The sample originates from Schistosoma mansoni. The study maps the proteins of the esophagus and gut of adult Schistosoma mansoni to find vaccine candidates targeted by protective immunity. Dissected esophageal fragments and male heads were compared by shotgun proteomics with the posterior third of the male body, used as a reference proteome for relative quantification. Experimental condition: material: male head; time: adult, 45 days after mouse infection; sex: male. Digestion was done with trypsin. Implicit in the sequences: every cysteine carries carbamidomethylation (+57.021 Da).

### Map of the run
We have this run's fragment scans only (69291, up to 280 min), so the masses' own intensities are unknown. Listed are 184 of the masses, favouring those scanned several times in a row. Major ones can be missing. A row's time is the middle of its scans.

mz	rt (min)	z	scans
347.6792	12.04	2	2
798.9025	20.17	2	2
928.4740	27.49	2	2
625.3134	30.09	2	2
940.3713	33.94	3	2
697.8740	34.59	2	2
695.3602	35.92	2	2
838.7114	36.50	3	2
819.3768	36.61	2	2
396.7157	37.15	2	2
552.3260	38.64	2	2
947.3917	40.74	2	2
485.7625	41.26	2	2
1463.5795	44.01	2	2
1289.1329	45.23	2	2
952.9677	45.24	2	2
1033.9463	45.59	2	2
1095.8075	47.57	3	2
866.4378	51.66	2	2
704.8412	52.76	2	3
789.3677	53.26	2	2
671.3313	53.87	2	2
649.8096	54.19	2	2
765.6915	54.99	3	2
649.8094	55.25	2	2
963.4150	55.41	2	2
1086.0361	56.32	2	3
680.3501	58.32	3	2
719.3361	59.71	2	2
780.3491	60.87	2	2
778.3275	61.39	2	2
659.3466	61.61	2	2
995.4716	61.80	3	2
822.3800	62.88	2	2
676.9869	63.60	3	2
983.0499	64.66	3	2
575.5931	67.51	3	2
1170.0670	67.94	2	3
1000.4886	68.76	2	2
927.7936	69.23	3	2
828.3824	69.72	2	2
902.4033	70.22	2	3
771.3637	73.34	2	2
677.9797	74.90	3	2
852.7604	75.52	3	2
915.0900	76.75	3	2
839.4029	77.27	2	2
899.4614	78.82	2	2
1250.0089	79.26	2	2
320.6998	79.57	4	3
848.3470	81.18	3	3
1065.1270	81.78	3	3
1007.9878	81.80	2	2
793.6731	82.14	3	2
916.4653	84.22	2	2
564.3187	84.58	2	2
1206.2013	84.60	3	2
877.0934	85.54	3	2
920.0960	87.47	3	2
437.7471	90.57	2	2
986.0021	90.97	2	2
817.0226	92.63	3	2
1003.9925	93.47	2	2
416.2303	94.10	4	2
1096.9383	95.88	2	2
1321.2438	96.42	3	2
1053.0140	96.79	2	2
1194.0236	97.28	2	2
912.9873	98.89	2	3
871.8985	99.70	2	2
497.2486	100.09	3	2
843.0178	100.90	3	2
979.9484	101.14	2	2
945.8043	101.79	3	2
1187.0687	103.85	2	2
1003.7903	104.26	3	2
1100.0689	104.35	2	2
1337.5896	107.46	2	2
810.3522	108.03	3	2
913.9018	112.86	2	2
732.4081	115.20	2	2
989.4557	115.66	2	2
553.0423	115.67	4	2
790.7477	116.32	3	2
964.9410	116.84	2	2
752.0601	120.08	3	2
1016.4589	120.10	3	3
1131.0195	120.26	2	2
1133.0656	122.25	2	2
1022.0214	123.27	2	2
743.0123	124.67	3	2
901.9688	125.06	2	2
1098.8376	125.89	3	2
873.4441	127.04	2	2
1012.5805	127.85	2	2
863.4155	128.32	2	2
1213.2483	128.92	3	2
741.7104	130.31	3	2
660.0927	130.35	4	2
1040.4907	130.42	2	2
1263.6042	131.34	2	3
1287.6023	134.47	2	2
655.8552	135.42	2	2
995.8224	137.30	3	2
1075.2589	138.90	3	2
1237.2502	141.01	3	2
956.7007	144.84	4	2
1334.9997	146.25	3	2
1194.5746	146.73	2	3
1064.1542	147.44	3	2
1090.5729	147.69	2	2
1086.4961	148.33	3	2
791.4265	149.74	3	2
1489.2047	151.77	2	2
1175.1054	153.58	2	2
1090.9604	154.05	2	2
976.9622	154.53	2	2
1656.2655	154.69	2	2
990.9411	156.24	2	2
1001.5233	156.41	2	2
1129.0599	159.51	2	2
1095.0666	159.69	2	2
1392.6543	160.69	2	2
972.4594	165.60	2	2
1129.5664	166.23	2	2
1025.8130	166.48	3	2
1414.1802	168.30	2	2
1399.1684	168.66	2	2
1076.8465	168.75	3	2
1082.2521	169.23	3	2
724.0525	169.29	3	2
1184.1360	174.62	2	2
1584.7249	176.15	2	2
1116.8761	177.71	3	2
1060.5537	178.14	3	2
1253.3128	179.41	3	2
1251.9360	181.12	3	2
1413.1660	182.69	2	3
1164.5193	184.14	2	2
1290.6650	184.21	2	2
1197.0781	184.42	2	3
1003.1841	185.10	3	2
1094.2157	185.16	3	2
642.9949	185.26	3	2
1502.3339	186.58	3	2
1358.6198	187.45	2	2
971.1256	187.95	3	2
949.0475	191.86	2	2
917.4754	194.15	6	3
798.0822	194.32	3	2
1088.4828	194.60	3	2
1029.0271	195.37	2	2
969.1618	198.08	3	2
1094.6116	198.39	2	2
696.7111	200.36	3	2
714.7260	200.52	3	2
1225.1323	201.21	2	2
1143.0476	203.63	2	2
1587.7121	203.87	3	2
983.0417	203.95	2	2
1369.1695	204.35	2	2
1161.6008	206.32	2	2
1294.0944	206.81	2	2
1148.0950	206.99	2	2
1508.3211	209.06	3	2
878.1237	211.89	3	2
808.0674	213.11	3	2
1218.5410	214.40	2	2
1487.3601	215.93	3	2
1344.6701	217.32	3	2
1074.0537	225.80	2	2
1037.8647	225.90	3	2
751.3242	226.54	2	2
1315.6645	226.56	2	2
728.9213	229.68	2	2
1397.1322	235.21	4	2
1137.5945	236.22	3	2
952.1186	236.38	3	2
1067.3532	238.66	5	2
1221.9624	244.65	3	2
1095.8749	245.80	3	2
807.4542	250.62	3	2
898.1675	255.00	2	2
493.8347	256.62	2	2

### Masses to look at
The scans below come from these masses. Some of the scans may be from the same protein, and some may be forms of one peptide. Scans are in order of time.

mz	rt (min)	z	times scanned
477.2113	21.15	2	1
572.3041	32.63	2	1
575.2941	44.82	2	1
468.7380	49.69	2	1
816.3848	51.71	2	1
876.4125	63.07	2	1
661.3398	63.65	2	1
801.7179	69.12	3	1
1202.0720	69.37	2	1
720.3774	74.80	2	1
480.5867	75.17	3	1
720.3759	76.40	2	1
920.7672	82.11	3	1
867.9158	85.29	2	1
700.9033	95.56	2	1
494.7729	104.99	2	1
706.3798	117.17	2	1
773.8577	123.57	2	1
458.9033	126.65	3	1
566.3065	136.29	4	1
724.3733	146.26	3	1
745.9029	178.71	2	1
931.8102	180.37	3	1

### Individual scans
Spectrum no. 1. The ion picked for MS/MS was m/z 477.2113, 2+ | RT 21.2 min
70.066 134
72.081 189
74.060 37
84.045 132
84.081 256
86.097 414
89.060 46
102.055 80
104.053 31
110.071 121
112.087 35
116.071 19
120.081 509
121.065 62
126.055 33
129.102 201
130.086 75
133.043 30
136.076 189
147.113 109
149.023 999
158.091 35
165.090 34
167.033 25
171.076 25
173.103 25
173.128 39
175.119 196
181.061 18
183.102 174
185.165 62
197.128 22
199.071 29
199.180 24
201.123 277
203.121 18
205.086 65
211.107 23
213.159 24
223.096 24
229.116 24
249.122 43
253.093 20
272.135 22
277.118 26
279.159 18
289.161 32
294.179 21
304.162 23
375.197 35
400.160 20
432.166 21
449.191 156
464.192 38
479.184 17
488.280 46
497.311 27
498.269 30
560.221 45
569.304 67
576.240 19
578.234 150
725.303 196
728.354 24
Peptide matches:
  EVFECNR - almost certain
Matched peaks:
imm(F): 120.081
a2: 201.123
y1: 175.119
y5: 725.303
imm(V): 72.081
y3: 449.191
y4: 578.234
imm(E-H2O): 84.045
a1: 102.055
y4-H2O: 560.221
imm(R-NH3): 112.087
y1-NH3: 158.091
y2: 289.161
imm(C(cam)): 133.043
b2: 229.116
b2-H2O: 211.107
y2-NH3: 272.135
y3-NH3: 432.166

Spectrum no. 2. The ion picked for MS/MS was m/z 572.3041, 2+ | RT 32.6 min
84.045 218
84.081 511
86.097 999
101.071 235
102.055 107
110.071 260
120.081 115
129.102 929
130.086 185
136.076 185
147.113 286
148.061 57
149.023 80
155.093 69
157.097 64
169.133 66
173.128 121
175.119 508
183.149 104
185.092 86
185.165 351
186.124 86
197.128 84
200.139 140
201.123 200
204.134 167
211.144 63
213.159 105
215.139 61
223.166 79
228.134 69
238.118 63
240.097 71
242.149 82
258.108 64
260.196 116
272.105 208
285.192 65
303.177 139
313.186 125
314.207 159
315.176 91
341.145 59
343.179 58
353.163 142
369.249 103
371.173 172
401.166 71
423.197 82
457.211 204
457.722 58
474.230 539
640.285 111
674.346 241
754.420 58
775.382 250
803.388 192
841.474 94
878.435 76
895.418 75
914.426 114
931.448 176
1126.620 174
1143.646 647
Peptide matches:
  LVQETVPSDR - almost certain
Matched peaks:
imm(L/I): 86.097
y4: 474.230
y1: 175.119
a2: 185.165
y6: 674.346
imm(Q): 101.071
imm(E-H2O): 84.045
y7: 803.388
y8: 931.448
y8-NH3: 914.426
imm(E): 102.055
b2: 213.159

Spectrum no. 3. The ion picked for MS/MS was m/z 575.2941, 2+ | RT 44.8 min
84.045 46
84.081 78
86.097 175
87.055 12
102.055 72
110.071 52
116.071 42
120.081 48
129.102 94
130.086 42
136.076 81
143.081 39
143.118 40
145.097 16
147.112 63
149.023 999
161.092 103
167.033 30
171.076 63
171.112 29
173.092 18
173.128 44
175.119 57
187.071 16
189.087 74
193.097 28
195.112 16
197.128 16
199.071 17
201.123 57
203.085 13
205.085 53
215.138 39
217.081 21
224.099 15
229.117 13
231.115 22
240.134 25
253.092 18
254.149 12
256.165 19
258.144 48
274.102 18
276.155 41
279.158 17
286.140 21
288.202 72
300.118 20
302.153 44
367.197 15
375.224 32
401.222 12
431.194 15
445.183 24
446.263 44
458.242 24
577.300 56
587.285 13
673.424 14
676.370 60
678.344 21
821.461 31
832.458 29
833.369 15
Peptide matches:
  TSEGVVMAVEK - almost certain
Matched peaks:
a2: 161.092
y1-H2O: 129.102
imm(K-NH3): 84.081
b2: 189.087
imm(E): 102.055
y1: 147.112
b2-H2O: 171.076
y6: 676.370
y5: 577.300
y2-H2O: 258.144
imm(E-H2O): 84.045
y4: 446.263
y1-NH3: 130.086
y2: 276.155
y3: 375.224
y8: 832.458
b3-H2O: 300.118

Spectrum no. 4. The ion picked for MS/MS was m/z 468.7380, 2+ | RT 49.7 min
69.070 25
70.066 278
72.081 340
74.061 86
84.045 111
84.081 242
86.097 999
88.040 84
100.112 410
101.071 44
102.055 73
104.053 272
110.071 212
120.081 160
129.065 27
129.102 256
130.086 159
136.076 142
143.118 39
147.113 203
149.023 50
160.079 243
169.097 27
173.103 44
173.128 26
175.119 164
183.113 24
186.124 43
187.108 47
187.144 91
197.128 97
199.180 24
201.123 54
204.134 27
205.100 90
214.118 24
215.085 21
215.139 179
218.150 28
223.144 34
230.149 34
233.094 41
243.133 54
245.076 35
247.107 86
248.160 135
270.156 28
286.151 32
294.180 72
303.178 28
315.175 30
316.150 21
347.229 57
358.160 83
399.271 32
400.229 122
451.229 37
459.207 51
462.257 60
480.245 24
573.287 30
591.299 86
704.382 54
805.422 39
Peptide matches:
  MTIEDVTK - almost certain
Matched peaks:
imm(L/I): 86.097
imm(V): 72.081
imm(M): 104.053
y1-H2O: 129.102
imm(K-NH3): 84.081
y1: 147.113
y1-NH3: 130.086
y2: 248.160
imm(E-H2O): 84.045
a2: 205.100
y5: 591.299
imm(T): 74.061
imm(D): 88.040
int(IED): 358.160
imm(E): 102.055
y4: 462.257
y3: 347.229
y6: 704.382
int(TIED): 459.207
b2: 233.094
y7: 805.422
y2-H2O: 230.149
y5-H2O: 573.287
b2-H2O: 215.085
int(DVT): 316.150

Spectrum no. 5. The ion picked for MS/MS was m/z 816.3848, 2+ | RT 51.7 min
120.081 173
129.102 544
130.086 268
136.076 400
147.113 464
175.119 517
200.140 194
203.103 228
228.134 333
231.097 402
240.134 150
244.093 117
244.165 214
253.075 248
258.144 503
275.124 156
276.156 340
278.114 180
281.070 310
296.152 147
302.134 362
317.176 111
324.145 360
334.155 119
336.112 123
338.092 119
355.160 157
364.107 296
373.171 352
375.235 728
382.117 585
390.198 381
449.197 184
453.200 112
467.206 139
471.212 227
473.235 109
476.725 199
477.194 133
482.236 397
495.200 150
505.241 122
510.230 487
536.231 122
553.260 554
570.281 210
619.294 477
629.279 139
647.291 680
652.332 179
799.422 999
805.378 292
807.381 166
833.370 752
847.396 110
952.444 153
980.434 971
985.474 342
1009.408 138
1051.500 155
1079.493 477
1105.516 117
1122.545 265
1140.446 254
Peptide matches:
  TEAAHHWFVYNEK - almost certain
Matched peaks:
b8: 980.434
b7: 833.370
b6: 647.291
y4: 553.260
y1-H2O: 129.102
y2-H2O: 258.144
b5: 510.230
b9: 1079.493
a6: 619.294
y1: 147.113
b2: 231.097
imm(Y): 136.076
a5: 482.236
y3: 390.198
b3: 302.134
b6 2+: 324.145
b4: 373.171
y7: 985.474
y2: 276.156
a7: 805.378
y1-NH3: 130.086
y8: 1122.545
a2: 203.103
int(HWF): 471.212
int(HWFV): 570.281
int(YN): 278.114
y5: 652.332
imm(F): 120.081
precursor-H2O 2+: 807.381
b4-H2O: 355.160
int(HH): 275.124
a8: 952.444
b6-H2O: 629.279
y4-NH3: 536.231
int(WF): 334.155
y8-NH3: 1105.516
int(NE): 244.093

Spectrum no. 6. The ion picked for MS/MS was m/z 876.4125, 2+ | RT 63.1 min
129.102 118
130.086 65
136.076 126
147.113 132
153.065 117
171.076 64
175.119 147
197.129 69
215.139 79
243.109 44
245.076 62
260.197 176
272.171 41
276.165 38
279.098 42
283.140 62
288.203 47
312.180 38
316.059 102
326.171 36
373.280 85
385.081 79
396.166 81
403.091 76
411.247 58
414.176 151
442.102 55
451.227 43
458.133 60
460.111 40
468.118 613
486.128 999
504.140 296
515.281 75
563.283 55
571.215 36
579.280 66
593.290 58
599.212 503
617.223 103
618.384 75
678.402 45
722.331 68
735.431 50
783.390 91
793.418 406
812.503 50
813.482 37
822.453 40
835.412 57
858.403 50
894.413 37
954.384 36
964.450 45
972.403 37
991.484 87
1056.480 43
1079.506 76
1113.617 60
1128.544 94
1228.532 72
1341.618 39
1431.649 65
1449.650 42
Peptide matches: no confident match

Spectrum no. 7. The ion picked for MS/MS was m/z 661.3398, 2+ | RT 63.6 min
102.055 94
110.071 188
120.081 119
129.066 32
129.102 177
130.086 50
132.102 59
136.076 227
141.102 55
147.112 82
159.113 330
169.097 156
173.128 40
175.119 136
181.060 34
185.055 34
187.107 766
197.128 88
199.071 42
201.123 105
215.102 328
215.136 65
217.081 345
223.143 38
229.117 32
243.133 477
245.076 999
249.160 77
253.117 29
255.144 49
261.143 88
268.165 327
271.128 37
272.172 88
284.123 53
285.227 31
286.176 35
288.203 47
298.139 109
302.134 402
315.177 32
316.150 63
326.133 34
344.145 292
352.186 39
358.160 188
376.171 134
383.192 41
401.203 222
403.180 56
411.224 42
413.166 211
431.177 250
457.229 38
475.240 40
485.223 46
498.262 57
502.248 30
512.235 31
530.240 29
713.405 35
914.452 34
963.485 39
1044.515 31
Peptide matches: no peptide assigned

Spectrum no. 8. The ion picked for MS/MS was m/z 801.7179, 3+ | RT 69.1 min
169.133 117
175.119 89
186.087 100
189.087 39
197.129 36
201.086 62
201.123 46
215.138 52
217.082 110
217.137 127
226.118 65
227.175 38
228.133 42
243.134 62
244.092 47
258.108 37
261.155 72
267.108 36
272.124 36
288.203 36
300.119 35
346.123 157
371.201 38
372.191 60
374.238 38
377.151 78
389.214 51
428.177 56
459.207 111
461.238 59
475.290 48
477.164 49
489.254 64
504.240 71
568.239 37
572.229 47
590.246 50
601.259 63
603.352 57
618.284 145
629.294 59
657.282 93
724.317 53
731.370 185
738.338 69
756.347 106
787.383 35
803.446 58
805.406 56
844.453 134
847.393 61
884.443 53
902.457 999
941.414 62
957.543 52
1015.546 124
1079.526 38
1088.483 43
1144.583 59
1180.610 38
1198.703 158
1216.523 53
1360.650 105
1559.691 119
Peptide matches:
  GGAEDTYKHEQTELLLNDQNK - almost certain
Matched peaks:
y6: 731.370
int(EDT): 346.123
y5: 618.284
y7: 844.453
b14: 1559.691
b3: 186.087
y2: 261.155
y4: 504.240
y5-NH3: 601.259
b9-H2O: 941.414
y3-NH3: 372.191
b16-H2O 2+: 884.443
b11: 1216.523
y8: 957.543
y3: 389.214
y3-H2O: 371.201
int(GAE): 258.108

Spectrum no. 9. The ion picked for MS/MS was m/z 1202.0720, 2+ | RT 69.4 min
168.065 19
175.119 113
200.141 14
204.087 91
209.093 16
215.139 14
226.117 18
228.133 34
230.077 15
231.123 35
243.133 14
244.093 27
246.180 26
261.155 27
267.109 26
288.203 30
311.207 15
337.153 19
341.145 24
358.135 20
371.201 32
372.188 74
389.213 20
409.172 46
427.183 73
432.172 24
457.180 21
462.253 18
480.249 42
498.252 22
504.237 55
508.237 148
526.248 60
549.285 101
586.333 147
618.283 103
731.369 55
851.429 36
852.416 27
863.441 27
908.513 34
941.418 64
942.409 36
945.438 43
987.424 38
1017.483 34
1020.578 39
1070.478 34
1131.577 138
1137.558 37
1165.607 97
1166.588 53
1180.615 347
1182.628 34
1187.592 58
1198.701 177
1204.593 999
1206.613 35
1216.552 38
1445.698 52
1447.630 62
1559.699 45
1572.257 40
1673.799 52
The same neutral mass as scan 8, in a different charge state and at about the same time. Shared peaks include that scan's b14, y2, y3, y4, y5 and y6.
Peptide matches:
  GGAEDTYKHEQTELLLNDQNK - highly likely
Matched peaks:
y5: 618.283
y3-NH3: 372.188
b9-H2O: 941.418
y4: 504.237
y6: 731.369
b14: 1559.699
y3-H2O: 371.201
y2: 261.155
y3: 389.213

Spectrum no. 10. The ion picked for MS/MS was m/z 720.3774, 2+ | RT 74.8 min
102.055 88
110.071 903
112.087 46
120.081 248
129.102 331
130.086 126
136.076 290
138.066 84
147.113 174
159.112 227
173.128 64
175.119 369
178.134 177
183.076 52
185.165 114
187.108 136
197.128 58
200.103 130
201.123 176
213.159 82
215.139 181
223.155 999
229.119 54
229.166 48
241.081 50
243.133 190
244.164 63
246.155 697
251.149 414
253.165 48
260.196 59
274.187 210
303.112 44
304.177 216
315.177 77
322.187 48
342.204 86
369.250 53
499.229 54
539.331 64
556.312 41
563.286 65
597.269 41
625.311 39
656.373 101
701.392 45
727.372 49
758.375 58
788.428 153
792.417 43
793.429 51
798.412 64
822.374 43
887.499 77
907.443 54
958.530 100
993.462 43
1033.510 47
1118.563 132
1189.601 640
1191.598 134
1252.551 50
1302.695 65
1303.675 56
Peptide matches:
  HIACAVSGLVADAR - almost certain
Matched peaks:
a2: 223.155
imm(H): 110.071
y2: 246.155
y12: 1189.601
b2: 251.149
y1: 175.119
int(VS-CO): 159.112
b3-H2O: 304.177
y8: 788.428
int(VS): 187.108
y11: 1118.563
int(LV-CO): 185.165
y10: 958.530
int(LV): 213.159
y9: 887.499
y13: 1302.695
b3: 322.187
imm(R-NH3): 112.087
y7: 701.392
int(ACA): 303.112

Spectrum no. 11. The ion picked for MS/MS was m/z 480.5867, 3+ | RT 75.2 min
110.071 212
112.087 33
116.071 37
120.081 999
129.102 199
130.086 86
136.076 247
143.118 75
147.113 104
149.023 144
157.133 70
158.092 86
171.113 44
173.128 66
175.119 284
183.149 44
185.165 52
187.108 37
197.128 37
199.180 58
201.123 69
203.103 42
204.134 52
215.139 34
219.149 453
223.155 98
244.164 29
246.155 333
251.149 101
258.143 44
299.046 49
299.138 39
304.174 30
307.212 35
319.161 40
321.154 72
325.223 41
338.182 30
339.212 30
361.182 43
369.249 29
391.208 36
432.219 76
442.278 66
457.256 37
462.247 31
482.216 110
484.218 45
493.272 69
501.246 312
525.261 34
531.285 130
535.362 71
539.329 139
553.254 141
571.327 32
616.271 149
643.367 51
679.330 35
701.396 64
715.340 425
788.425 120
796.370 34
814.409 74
Same neutral mass as scan 10, in a different charge state and at about the same time. Recurring here: scan 10's b2, y1, y2, y7 and y8.
Peptide matches:
  HIACAVSGLVADAR - almost certain
Matched peaks:
y2: 246.155
y1: 175.119
imm(H): 110.071
b5: 553.254
y5: 531.285
y8: 788.425
b4: 482.216
b2: 251.149
a2: 223.155
y1-NH3: 158.092
y4: 432.219
y7: 701.396
int(AVS): 258.143
y3: 361.182
b8: 796.370
a5: 525.261
imm(R-NH3): 112.087
b3-H2O: 304.174

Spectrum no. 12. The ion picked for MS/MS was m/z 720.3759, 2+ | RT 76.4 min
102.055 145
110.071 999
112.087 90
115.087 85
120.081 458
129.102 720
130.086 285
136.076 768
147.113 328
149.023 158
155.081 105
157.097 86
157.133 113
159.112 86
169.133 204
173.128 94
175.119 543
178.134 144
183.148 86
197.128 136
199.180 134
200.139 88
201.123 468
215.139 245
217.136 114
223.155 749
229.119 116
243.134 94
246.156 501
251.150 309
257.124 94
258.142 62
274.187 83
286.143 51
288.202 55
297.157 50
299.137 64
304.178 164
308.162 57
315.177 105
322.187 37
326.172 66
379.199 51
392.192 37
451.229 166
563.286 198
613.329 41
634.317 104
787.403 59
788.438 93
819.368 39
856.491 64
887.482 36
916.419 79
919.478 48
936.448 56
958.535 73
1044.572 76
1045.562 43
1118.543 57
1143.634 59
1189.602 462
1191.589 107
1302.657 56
Same neutral mass as scan 11, in a different charge state. Shared peaks include that scan's b2, y1, y2 and y8.
Peptide matches:
  HIACAVSGLVADAR - almost certain
Matched peaks:
imm(H): 110.071
a2: 223.155
y1: 175.119
y2: 246.156
y12: 1189.602
b2: 251.150
b3-H2O: 304.178
b6-H2O: 634.317
y8: 788.438
imm(R-NH3): 112.087
y10: 958.535
int(AVS): 258.142
y11: 1118.543
y13: 1302.657
b3: 322.187
y9: 887.482

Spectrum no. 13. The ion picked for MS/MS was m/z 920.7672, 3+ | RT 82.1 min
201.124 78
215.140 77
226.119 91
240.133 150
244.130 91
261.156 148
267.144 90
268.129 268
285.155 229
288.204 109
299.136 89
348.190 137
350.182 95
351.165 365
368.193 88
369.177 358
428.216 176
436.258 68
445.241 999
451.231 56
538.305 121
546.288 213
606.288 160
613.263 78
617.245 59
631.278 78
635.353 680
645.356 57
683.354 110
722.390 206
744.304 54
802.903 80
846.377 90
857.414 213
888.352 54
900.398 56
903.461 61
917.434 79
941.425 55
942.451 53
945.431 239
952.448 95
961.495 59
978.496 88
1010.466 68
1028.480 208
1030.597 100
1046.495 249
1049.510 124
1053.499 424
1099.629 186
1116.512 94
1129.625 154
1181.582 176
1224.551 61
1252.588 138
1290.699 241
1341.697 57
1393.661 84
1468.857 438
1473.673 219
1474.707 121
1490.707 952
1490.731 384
Peptide matches:
  QGVTIENNNYHPPDGYTTNVTPSNK - highly likely
Matched peaks:
y4: 445.241
y14: 1490.707
b4-NH3: 369.177
b3-NH3: 268.129
b3: 285.155
y14-NH3: 1473.673
y5: 546.288
y4-NH3: 428.216
y11: 1181.582
y2: 261.156
y3: 348.190
b9-H2O: 952.448
y2-NH3: 244.130
b3-H2O: 267.144
int(PSN): 299.136
b4-H2O: 368.193
y13: 1393.661
int(VT): 201.124
int(TI): 215.140
y9: 961.495
y6: 645.356
b16 2+: 900.398

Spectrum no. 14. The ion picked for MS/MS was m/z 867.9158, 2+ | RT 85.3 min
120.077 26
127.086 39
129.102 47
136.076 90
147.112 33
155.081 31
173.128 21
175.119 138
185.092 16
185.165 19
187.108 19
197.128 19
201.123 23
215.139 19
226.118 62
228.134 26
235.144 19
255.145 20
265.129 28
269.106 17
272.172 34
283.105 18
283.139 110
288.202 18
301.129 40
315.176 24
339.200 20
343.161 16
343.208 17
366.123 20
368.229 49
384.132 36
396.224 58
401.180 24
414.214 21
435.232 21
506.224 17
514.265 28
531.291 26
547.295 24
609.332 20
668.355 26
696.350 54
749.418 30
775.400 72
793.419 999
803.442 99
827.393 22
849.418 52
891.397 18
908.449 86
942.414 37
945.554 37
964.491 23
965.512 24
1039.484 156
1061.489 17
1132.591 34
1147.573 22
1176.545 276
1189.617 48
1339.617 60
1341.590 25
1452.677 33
Peptide matches:
  GPQLYHMDPSGTYIR - almost certain
Matched peaks:
y7: 793.419
y10: 1176.545
y1: 175.119
b3: 283.139
imm(Y): 136.076
y8: 908.449
y7-H2O: 775.400
int(PQ): 226.118
y11: 1339.617
b4: 396.224
b6: 696.350
a4: 368.229
int(YH): 301.129
a2: 127.086
b8: 942.414
int(HMD): 384.132
y12: 1452.677
b2: 155.081
b3-H2O: 265.129
a6: 668.355
b7: 827.393
int(LYH): 414.214
y5: 609.332
a3: 255.145
int(PQL): 339.200
y2: 288.202
int(PSGTY): 506.224
int(HM): 269.106
int(PS): 185.092
int(PSGT): 343.161

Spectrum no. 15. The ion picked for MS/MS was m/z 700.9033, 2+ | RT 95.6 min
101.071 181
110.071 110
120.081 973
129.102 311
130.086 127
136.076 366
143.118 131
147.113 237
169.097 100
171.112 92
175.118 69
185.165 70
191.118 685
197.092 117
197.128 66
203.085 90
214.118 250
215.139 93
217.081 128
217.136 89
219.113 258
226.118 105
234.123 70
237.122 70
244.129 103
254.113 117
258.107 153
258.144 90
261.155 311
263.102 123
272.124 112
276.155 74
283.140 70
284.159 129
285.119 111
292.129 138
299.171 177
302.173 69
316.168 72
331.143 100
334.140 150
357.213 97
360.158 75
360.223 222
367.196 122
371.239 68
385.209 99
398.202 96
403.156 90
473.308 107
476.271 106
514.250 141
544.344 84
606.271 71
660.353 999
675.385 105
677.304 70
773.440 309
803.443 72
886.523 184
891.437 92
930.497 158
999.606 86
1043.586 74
Peptide matches:
  VNSTLIIPSSIEK - almost certain
Matched peaks:
y6: 660.353
y1-H2O: 129.102
y7: 773.440
b2: 214.118
y1: 147.113
y8: 886.523
int(PSSIE): 514.250
int(STL-H2O): 284.159
y1-NH3: 130.086
b2-NH3: 197.092
int(PSS-H2O): 254.113
int(PSS): 272.124
y4: 476.271
int(IPSS): 385.209
y2-H2O: 258.144
y9: 999.606
y2: 276.155
b3-H2O: 283.140
int(STL): 302.173
Likely co-fragmented peptide: AFDTYQMAIVNK (2+, m/z 700.85): b2 219.113, y2 261.155, b3 334.140, y3 360.223, y4 473.308, y5 544.344, y6 675.385, y7 803.443

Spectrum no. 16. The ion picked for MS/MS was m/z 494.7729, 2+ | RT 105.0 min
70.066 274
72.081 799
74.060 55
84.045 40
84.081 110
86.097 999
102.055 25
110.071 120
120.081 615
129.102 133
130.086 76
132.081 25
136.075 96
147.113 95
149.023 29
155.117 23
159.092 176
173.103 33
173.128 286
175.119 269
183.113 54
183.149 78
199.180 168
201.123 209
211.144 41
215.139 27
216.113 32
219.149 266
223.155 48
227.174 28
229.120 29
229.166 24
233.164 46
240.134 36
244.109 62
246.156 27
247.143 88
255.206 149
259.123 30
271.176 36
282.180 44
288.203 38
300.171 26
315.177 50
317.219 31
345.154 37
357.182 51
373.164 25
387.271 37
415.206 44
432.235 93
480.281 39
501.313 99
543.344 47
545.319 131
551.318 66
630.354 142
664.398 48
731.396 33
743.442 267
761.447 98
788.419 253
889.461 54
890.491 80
Peptide matches:
  VTGWLWAR - almost certain
Matched peaks:
imm(L/I): 86.097
imm(V): 72.081
a2: 173.128
y1: 175.119
y6: 788.419
b2: 201.123
imm(W): 159.092
y4: 545.319
y3: 432.235
int(GW): 244.109
imm(T): 74.060
y7: 889.461
b2-H2O: 183.113
y3-NH3: 415.206
int(TGW): 345.154
b3-H2O: 240.134
y5: 731.396
int(GW-CO): 216.113
y2: 246.156
int(WL): 300.171
Likely co-fragmented peptide: VFLENVIR (2+, m/z 495.29): b2 247.143, y2 288.203, y3 387.271, y4 501.313, y5 630.354, y6 743.442

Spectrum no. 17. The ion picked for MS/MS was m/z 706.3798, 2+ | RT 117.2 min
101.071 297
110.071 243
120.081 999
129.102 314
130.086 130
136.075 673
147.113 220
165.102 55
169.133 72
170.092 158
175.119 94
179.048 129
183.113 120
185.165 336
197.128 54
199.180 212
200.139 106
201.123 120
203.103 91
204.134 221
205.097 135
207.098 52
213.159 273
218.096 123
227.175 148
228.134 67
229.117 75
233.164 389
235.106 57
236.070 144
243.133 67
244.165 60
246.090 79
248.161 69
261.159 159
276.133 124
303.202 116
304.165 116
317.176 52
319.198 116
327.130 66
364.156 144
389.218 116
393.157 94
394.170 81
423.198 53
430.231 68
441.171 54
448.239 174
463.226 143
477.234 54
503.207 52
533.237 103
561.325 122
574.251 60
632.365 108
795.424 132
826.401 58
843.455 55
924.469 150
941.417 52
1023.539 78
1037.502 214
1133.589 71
Peptide matches:
  LFQVEYAIEATK - almost certain
Matched peaks:
imm(F): 120.081
imm(Y): 136.075
a2: 233.164
y1-H2O: 129.102
imm(Q): 101.071
y1: 147.113
y4: 448.239
b2: 261.159
y8: 924.469
y7: 795.424
y1-NH3: 130.086
int(FQ): 276.133
y5: 561.325
int(VE-CO): 201.123
b3: 389.218
y3: 319.198
y6: 632.365
int(QV-CO): 200.139
y9: 1023.539
int(VE): 229.117
y10-H2O: 1133.589
y2: 248.161
y4-H2O: 430.231
int(QV): 228.134
int(IE): 243.133
int(YA): 235.106
int(EYAI): 477.234

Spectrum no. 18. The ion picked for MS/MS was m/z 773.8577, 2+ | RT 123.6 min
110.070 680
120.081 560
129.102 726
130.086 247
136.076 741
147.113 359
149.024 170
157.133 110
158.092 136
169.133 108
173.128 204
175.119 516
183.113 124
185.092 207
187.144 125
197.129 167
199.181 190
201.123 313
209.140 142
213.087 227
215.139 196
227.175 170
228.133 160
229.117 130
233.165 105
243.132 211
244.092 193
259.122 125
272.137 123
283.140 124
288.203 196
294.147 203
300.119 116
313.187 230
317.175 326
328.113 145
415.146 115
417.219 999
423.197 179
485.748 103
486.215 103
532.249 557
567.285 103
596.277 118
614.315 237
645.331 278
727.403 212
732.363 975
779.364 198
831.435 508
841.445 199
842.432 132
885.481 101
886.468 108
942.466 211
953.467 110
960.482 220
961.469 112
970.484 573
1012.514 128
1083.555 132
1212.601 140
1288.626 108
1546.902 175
Peptide matches:
  SPDDSFYTNLLM[+15.9949]K - highly likely
Matched peaks:
imm(Y): 136.076
y1-H2O: 129.102
imm(F): 120.081
y1: 147.113
y1-NH3: 130.086
b2: 185.092
y2: 294.147
b3: 300.119
b4: 415.146

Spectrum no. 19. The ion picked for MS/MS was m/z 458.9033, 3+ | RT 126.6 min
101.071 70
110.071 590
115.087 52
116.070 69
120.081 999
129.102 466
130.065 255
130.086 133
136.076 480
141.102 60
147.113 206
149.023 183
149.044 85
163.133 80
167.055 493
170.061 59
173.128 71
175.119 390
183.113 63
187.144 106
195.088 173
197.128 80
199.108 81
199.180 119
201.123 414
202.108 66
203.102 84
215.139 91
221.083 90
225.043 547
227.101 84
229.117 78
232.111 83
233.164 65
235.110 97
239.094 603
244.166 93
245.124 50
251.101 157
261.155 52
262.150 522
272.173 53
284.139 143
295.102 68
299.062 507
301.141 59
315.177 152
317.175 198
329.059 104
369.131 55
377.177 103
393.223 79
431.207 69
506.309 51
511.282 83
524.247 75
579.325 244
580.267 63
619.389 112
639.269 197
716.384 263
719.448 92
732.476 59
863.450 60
Peptide matches:
  VPEWFHGFLSR - almost certain
Matched peaks:
imm(F): 120.081
imm(H): 110.071
y2: 262.150
y1: 175.119
y6: 716.384
y5: 579.325
b2: 197.128
y7: 863.450
y2-NH3: 245.124

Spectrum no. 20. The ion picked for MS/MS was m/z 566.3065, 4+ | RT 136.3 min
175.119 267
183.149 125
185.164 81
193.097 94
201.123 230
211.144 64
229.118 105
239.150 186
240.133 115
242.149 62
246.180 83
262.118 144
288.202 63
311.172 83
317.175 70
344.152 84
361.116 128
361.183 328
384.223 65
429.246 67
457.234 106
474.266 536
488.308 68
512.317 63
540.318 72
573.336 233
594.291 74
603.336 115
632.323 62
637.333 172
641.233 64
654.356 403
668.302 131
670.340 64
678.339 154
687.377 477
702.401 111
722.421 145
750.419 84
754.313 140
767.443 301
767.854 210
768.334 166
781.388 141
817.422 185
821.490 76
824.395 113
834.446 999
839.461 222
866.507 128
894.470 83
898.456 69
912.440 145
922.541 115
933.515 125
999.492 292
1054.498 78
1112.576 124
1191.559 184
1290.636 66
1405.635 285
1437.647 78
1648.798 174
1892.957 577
Peptide matches:
  IQKPPICAEIICHVDELVK - almost certain
Matched peaks:
y16: 1892.957
y8: 999.492
y7: 839.461
y9: 1112.576
y5: 603.336
y6: 702.401
y2: 246.180
y15 2+: 898.456
y4: 488.308
b2: 242.149

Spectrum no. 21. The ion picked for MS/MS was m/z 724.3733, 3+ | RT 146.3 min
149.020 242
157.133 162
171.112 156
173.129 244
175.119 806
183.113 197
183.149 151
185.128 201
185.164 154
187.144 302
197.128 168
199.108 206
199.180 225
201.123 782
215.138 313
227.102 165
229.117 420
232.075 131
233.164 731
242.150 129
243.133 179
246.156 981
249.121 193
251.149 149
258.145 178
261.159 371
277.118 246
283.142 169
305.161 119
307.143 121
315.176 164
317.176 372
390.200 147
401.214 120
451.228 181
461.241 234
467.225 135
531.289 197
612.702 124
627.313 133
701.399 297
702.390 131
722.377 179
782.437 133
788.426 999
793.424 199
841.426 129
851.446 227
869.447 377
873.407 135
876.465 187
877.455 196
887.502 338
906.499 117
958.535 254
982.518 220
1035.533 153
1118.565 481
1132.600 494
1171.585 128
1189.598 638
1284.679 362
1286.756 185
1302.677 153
Relative to scan 10, the neutral mass is about 731.36 Da heavier. Recurring here: scan 10's y2, y7, y8, y9, y10, y11, y12 and y13. Moved by the same mass: scan 10's b2 to 982.518 (b8 here).
Peptide matches:
  IFEVDKHIACAVSGLVADAR - highly likely
Matched peaks:
y8: 788.426
y2: 246.156
y1: 175.119
int(EV-CO): 201.123
a2: 233.164
y12: 1189.598
y11: 1118.565
int(EV): 229.117
b7: 869.447
b2: 261.159
y13-H2O: 1284.679
y9: 887.502
y7: 701.399
y10: 958.535
int(FE): 277.118
b7-H2O: 851.446
b8: 982.518
int(IA): 185.128
y5: 531.289
int(FE-CO): 249.121
int(AVS): 258.145
int(IA-CO): 157.133
int(AV): 171.112
y13: 1302.677
int(HI): 251.149
b3: 390.200
int(AC): 232.075
y12-H2O: 1171.585

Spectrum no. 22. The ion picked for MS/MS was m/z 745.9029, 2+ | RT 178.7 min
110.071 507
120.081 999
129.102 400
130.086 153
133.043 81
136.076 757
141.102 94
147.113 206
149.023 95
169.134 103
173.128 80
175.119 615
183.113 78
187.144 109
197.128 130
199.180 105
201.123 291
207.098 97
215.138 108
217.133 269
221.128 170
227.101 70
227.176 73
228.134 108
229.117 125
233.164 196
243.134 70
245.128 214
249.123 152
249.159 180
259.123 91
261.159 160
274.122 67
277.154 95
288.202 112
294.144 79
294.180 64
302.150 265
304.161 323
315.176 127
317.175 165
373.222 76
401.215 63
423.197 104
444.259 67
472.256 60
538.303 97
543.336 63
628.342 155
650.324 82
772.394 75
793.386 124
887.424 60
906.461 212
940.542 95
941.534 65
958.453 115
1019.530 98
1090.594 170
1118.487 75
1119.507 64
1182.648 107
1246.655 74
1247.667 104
Peptide matches:
  PFGVALLFAGVDER - almost certain
Matched peaks:
imm(F): 120.081
y1: 175.119
y2: 304.161
a2: 217.133
b3: 302.150
b2: 245.128
y8: 906.461
y10: 1090.594
y7: 793.386
int(GVA): 228.134
y12 M+1: 1247.667
a4: 373.222
y12: 1246.655
a5: 444.259
b4: 401.215
b5: 472.256

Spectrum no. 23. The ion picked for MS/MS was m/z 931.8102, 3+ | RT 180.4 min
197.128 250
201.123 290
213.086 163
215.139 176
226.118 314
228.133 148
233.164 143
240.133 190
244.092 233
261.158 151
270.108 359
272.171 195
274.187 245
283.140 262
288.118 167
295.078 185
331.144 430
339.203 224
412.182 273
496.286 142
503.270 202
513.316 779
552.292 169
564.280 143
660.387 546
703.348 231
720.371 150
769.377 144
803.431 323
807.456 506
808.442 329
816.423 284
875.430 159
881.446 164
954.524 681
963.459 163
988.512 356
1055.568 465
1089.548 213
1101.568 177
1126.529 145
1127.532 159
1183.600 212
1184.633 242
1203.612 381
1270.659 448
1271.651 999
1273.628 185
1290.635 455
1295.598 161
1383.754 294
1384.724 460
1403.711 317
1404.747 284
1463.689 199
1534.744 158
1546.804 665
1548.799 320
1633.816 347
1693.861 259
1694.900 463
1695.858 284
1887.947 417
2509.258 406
Peptide matches:
  GVQPANEPIGHFYLSQTFFFPQIR - highly likely
Matched peaks:
y4: 513.316
y7: 954.524
y12: 1546.804
y5: 660.387
y6: 807.456
y8: 1055.568
y10: 1270.659
y15: 1887.947
y21: 2509.258
y11: 1383.754
int(PANE): 412.182
int(PAN): 283.140
y13: 1693.861
int(PQI): 339.203
int(PIGHF): 552.292
y4-NH3: 496.286

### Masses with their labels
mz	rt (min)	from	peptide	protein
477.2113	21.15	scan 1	EVFECNR	Integrin (A0A5K4F239)
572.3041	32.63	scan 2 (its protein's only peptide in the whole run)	LVQETVPSDR	SULT-OR (rests on one peptide)
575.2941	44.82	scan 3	TSEGVVMAVEK	Proteasome subunit alpha type (A0A3Q0KE53)
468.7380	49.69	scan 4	MTIEDVTK	Proteasome subunit alpha type (A0A3Q0KE53)
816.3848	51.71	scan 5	TEAAHHWFVYNEK	Proteasome subunit alpha type (A0A3Q0KE53)
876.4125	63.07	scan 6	unassigned	-
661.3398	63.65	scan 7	unassigned	-
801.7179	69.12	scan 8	GGAEDTYKHEQTELLLNDQNK	Integrin (A0A5K4F239)
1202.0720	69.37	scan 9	GGAEDTYKHEQTELLLNDQNK	Integrin (A0A5K4F239)
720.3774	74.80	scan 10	HIACAVSGLVADAR	Proteasome subunit alpha type (A0A3Q0KE53)
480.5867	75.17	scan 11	HIACAVSGLVADAR	Proteasome subunit alpha type (A0A3Q0KE53)
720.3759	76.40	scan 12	HIACAVSGLVADAR	Proteasome subunit alpha type (A0A3Q0KE53)
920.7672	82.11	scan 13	QGVTIENNNYHPPDGYTTNVTPSNK	Integrin (A0A5K4F239)
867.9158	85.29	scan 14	GPQLYHMDPSGTYIR	Proteasome subunit alpha type (A0A3Q0KE53)
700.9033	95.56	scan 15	VNSTLIIPSSIEK	Proteasome subunit alpha type (A0A3Q0KE53)
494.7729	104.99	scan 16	VTGWLWAR	Integrin (A0A5K4F239)
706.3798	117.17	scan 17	LFQVEYAIEATK	Proteasome subunit alpha type (A0A3Q0KE53)
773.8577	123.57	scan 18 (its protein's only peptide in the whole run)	SPDDSFYTNLLM[+15.9949]K	Saposin B-type domain-containing protein (G4VHH4) (rests on one peptide)
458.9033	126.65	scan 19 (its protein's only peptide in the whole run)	VPEWFHGFLSR	Putative sh2a (A0A5K4EP04) (rests on one peptide)
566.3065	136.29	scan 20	IQKPPICAEIICHVDELVK	Integrin (A0A5K4F239)
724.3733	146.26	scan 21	IFEVDKHIACAVSGLVADAR	Proteasome subunit alpha type (A0A3Q0KE53)
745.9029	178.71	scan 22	PFGVALLFAGVDER	Proteasome subunit alpha type (A0A3Q0KE53)
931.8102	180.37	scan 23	GVQPANEPIGHFYLSQTFFFPQIR	Integrin (A0A5K4F239)

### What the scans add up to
- Scans 1, 8, 9, 13, 16, 20 and 23: 6 peptides of Integrin (A0A5K4F239). These scans cover residues 1205-1211, 1216-1234, 1242-1249, 1275-1298, 1349-1369 and 1372-1396 of its 1467 residues.
- Scans 3, 4, 5, 10, 11, 12, 14, 15, 17, 21 and 22: 9 peptides of Proteasome subunit alpha type (A0A3Q0KE53). These scans cover residues 21-32, 42-52, 54-86, 94-114 and 136-164 of its 254 residues.